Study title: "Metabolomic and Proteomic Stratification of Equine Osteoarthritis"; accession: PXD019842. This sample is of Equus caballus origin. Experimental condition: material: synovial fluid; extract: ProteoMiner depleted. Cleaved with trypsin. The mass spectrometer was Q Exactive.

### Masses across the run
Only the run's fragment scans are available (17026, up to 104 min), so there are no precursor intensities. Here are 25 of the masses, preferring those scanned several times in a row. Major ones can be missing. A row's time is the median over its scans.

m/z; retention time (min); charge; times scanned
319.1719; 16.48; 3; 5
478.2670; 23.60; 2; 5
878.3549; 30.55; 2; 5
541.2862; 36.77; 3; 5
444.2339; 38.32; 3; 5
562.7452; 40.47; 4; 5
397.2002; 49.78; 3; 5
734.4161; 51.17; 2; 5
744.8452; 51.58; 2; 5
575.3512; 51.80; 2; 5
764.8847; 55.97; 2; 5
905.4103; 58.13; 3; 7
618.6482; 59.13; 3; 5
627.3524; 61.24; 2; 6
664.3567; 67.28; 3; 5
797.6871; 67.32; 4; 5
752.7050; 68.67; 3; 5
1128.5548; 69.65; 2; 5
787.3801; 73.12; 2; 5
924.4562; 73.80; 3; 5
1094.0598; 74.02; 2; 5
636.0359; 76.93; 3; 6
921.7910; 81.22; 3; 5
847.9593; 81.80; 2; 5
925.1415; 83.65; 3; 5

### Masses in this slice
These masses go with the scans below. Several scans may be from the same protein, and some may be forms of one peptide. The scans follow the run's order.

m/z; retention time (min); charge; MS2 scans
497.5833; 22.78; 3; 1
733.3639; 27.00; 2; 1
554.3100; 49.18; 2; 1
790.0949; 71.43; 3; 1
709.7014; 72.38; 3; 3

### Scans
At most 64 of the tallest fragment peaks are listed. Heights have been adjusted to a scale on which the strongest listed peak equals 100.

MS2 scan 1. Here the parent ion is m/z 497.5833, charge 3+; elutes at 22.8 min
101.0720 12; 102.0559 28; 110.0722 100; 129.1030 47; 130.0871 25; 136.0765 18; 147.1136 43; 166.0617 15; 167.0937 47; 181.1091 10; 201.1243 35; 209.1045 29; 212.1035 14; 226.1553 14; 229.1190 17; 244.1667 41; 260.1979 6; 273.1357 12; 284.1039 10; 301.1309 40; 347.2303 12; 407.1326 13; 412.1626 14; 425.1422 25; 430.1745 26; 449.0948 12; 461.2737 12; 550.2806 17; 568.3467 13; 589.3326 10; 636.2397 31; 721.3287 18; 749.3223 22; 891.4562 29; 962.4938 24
Sequence: VEYHAGGSTQNSIK [0.99]
Source protein: Adenosine kinase (A0A9R1SKR4)
Peak identities:
101.0720 12 "imm(Q)"; 102.0559 28 "imm(E)"; 110.0722 100 "imm(H)"; 129.1030 47 "y1-H2O"; 130.0871 25 "y1-NH3"; 136.0765 18 "imm(Y)"; 147.1136 43 "y1"; 166.0617 15 "unknown"; 167.0937 47 "unknown"; 181.1091 10 "internal HA-CO"; 201.1243 35 "a2"; 209.1045 29 "internal HA"; 212.1035 14 "unknown"; 226.1553 14 "unknown"; 229.1190 17 "b2"; 244.1667 41 "unknown"; 260.1979 6 "y2"; 273.1357 12 "internal YH-CO"; 284.1039 10 "unknown"; 301.1309 40 "internal YH"; 347.2303 12 "y3"; 407.1326 13 "unknown"; 412.1626 14 "internal EYH-H2O"; 425.1422 25 "unknown"; 430.1745 26 "internal EYH"; 449.0948 12 "unknown"; 461.2737 12 "y4"; 550.2806 17 "y11++"; 568.3467 13 "unknown"; 589.3326 10 "y5"; 636.2397 31 "unknown"; 721.3287 18 "unknown"; 749.3223 22 "unknown"; 891.4562 29 "y9"; 962.4938 24 "y10"

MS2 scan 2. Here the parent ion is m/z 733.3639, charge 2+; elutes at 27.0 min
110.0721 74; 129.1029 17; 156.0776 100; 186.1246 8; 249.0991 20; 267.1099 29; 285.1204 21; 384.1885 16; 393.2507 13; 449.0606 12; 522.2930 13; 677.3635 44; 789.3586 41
Sequence: KGTVAC[Carbamidomethyl]GDPPVVEH [0.90]
Source protein: Aggrecan core protein (ACAN, F7C3C6)
Peak identities:
110.0721 74 "imm(H)"; 129.1029 17 "unknown"; 156.0776 100 "y1"; 186.1246 8 "b2"; 249.0991 20 "unknown"; 267.1099 29 "y2-H2O"; 285.1204 21 "y2"; 384.1885 16 "y3"; 393.2507 13 "internal PPVV"; 449.0606 12 "unknown"; 522.2930 13 "internal PPVVE"; 677.3635 44 "y6"; 789.3586 41 "b8"

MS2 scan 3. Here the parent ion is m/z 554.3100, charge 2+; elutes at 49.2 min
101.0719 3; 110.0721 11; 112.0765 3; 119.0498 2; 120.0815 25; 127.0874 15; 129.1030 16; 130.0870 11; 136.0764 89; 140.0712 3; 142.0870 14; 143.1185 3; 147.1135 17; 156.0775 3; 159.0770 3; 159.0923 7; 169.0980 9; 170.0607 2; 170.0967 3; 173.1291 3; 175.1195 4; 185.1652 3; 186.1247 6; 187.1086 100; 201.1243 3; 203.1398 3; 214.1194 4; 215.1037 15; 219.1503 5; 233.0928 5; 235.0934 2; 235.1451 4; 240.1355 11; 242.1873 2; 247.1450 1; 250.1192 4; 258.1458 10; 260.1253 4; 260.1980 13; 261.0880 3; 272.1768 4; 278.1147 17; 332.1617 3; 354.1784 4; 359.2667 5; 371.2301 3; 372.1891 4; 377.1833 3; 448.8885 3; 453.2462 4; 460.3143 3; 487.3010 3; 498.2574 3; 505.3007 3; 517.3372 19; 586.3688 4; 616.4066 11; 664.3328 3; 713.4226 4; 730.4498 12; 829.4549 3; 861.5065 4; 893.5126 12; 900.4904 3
Sequence: DVYNVGTVLK [0.99]
Source protein: Complement component 4 binding protein alpha (C4BPA, A0A3Q2HVB6)
Peak identities:
101.0719 3 "unknown"; 110.0721 11 "unknown"; 112.0765 3 "unknown"; 119.0498 2 "unknown"; 120.0815 25 "unknown"; 127.0874 15 "unknown"; 129.1030 16 "y1-H2O"; 130.0870 11 "y1-NH3"; 136.0764 89 "imm(Y)"; 140.0712 3 "unknown"; 142.0870 14 "unknown"; 143.1185 3 "unknown"; 147.1135 17 "y1"; 156.0775 3 "unknown"; 159.0770 3 "internal GT"; 159.0923 7 "unknown"; 169.0980 9 "unknown"; 170.0607 2 "unknown"; 170.0967 3 "unknown"; 173.1291 3 "internal TV-CO"; 175.1195 4 "unknown"; 185.1652 3 "unknown"; 186.1247 6 "internal NV-CO"; 187.1086 100 "a2"; 201.1243 3 "internal TV"; 203.1398 3 "unknown"; 214.1194 4 "internal NV"; 215.1037 15 "b2"; 219.1503 5 "unknown"; 233.0928 5 "unknown"; 235.0934 2 "unknown"; 235.1451 4 "unknown"; 240.1355 11 "internal VGT-H2O"; 242.1873 2 "y2-H2O"; 247.1450 1 "unknown"; 250.1192 4 "internal YN-CO"; 258.1458 10 "internal VGT"; 260.1253 4 "unknown"; 260.1980 13 "y2"; 261.0880 3 "unknown"; 272.1768 4 "unknown"; 278.1147 17 "internal YN"; 332.1617 3 "unknown"; 354.1784 4 "unknown"; 359.2667 5 "y3"; 371.2301 3 "internal GTVL"; 372.1891 4 "internal NVGT"; 377.1833 3 "internal VYN"; 448.8885 3 "unknown"; 453.2462 4 "unknown"; 460.3143 3 "y4"; 487.3010 3 "unknown"; 498.2574 3 "unknown"; 505.3007 3 "unknown"; 517.3372 19 "y5"; 586.3688 4 "unknown"; 616.4066 11 "y6"; 664.3328 3 "unknown"; 713.4226 4 "y7-NH3"; 730.4498 12 "y7"; 829.4549 3 "unknown"; 861.5065 4 "unknown"; 893.5126 12 "y8"; 900.4904 3 "unknown"

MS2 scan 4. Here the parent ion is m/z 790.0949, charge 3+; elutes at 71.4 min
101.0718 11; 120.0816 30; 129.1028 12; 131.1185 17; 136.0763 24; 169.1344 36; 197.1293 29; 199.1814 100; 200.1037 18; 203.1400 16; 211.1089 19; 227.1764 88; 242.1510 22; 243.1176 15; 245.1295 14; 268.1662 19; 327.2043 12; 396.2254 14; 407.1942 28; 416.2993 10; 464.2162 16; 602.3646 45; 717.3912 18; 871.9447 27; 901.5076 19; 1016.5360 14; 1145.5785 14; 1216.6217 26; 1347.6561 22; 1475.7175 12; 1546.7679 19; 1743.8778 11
Sequence: ILLQGTPVAQMAEDAIDGERLK [0.99]
Source protein: Complement C3 (C3, A0A9L0RG95)
Peak identities:
101.0718 11 "imm(Q)"; 120.0816 30 "unknown"; 129.1028 12 "y1-H2O"; 131.1185 17 "unknown"; 136.0763 24 "unknown"; 169.1344 36 "internal PV-CO"; 197.1293 29 "internal PV"; 199.1814 100 "a2"; 200.1037 18 "internal AQ"; 203.1400 16 "unknown"; 211.1089 19 "unknown"; 227.1764 88 "b2"; 242.1510 22 "internal LQ"; 243.1176 15 "unknown"; 245.1295 14 "unknown"; 268.1662 19 "internal PVA"; 327.2043 12 "unknown"; 396.2254 14 "internal PVAQ"; 407.1942 28 "unknown"; 416.2993 10 "y3"; 464.2162 16 "unknown"; 602.3646 45 "y5"; 717.3912 18 "y6"; 871.9447 27 "y16++"; 901.5076 19 "y8"; 1016.5360 14 "y9"; 1145.5785 14 "y10"; 1216.6217 26 "y11"; 1347.6561 22 "y12"; 1475.7175 12 "y13"; 1546.7679 19 "y14"; 1743.8778 11 "unknown"

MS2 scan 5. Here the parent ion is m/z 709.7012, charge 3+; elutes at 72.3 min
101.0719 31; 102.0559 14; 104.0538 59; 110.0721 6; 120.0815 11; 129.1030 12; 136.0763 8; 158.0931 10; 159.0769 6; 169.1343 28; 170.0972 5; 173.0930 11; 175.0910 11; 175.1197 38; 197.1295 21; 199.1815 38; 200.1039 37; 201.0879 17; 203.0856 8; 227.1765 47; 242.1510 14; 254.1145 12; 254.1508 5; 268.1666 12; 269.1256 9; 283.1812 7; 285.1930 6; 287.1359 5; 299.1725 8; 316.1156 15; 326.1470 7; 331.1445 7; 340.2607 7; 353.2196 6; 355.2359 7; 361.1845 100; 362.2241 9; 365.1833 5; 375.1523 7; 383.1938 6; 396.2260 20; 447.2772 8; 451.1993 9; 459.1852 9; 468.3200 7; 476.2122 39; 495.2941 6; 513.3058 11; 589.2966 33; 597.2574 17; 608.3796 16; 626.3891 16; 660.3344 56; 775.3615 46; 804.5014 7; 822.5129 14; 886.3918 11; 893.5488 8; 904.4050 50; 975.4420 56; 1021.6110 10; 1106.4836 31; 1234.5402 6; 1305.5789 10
Compared with scan 4, the neutral mass is about 241.18 Da lighter. The peaks in common include that scan's b2. Moved by the same mass: that scan's y3 to 175.1197 (y1 here), y5 to 361.1845 (y3 here), y6 to 476.2122 (y4 here), y8 to 660.3344 (y6 here), y9 to 775.3615 (y7 here).
Sequence: ILLQGTPVAQMAEDAIDGER [0.99]
Source protein: Complement C3 (C3, A0A9L0RG95)
Peak identities:
101.0719 31 "imm(Q)"; 102.0559 14 "imm(E)"; 104.0538 59 "imm(M)"; 110.0721 6 "unknown"; 120.0815 11 "unknown"; 129.1030 12 "unknown"; 136.0763 8 "unknown"; 158.0931 10 "y1-NH3"; 159.0769 6 "internal GT"; 169.1343 28 "internal PV-CO"; 170.0972 5 "unknown"; 173.0930 11 "internal AE-CO"; 175.0910 11 "internal MA-CO"; 175.1197 38 "y1"; 197.1295 21 "internal PV"; 199.1815 38 "a2"; 200.1039 37 "internal AQ"; 201.0879 17 "internal AE"; 203.0856 8 "internal MA"; 227.1765 47 "b2"; 242.1510 14 "internal LQ"; 254.1145 12 "unknown"; 254.1508 5 "unknown"; 268.1666 12 "internal PVA"; 269.1256 9 "unknown"; 283.1812 7 "unknown"; 285.1930 6 "unknown"; 287.1359 5 "y2-NH3"; 299.1725 8 "internal LQG"; 316.1156 15 "internal AED"; 326.1470 7 "unknown"; 331.1445 7 "internal AQM"; 340.2607 7 "b3"; 353.2196 6 "unknown"; 355.2359 7 "internal LLQ"; 361.1845 100 "y3"; 362.2241 9 "unknown"; 365.1833 5 "unknown"; 375.1523 7 "unknown"; 383.1938 6 "unknown"; 396.2260 20 "internal PVAQ"; 447.2772 8 "unknown"; 451.1993 9 "unknown"; 459.1852 9 "y4-NH3"; 468.3200 7 "b4"; 476.2122 39 "y4"; 495.2941 6 "unknown"; 513.3058 11 "unknown"; 589.2966 33 "y5"; 597.2574 17 "unknown"; 608.3796 16 "b6-H2O"; 626.3891 16 "b6"; 660.3344 56 "y6"; 775.3615 46 "y7"; 804.5014 7 "b8-H2O"; 822.5129 14 "b8"; 886.3918 11 "y8-H2O"; 893.5488 8 "b9"; 904.4050 50 "y8"; 975.4420 56 "y9"; 1021.6110 10 "b10"; 1106.4836 31 "y10"; 1234.5402 6 "y11"; 1305.5789 10 "y12"

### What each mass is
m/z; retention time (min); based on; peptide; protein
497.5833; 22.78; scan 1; VEYHAGGSTQNSIK; Adenosine kinase (A0A9R1SKR4)
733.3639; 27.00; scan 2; KGTVAC[Carbamidomethyl]GDPPVVEH; ACAN
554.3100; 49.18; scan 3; DVYNVGTVLK; C4BPA
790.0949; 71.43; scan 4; ILLQGTPVAQMAEDAIDGERLK; Complement C3 (A0A9L0RG95)
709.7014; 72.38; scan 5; ILLQGTPVAQMAEDAIDGER; Complement C3 (A0A9L0RG95)

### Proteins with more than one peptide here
- Scans 4 and 5: 2 peptides of Complement C3 (C3, A0A9L0RG95). These scans cover residues 1053-1074 of its 1736 residues.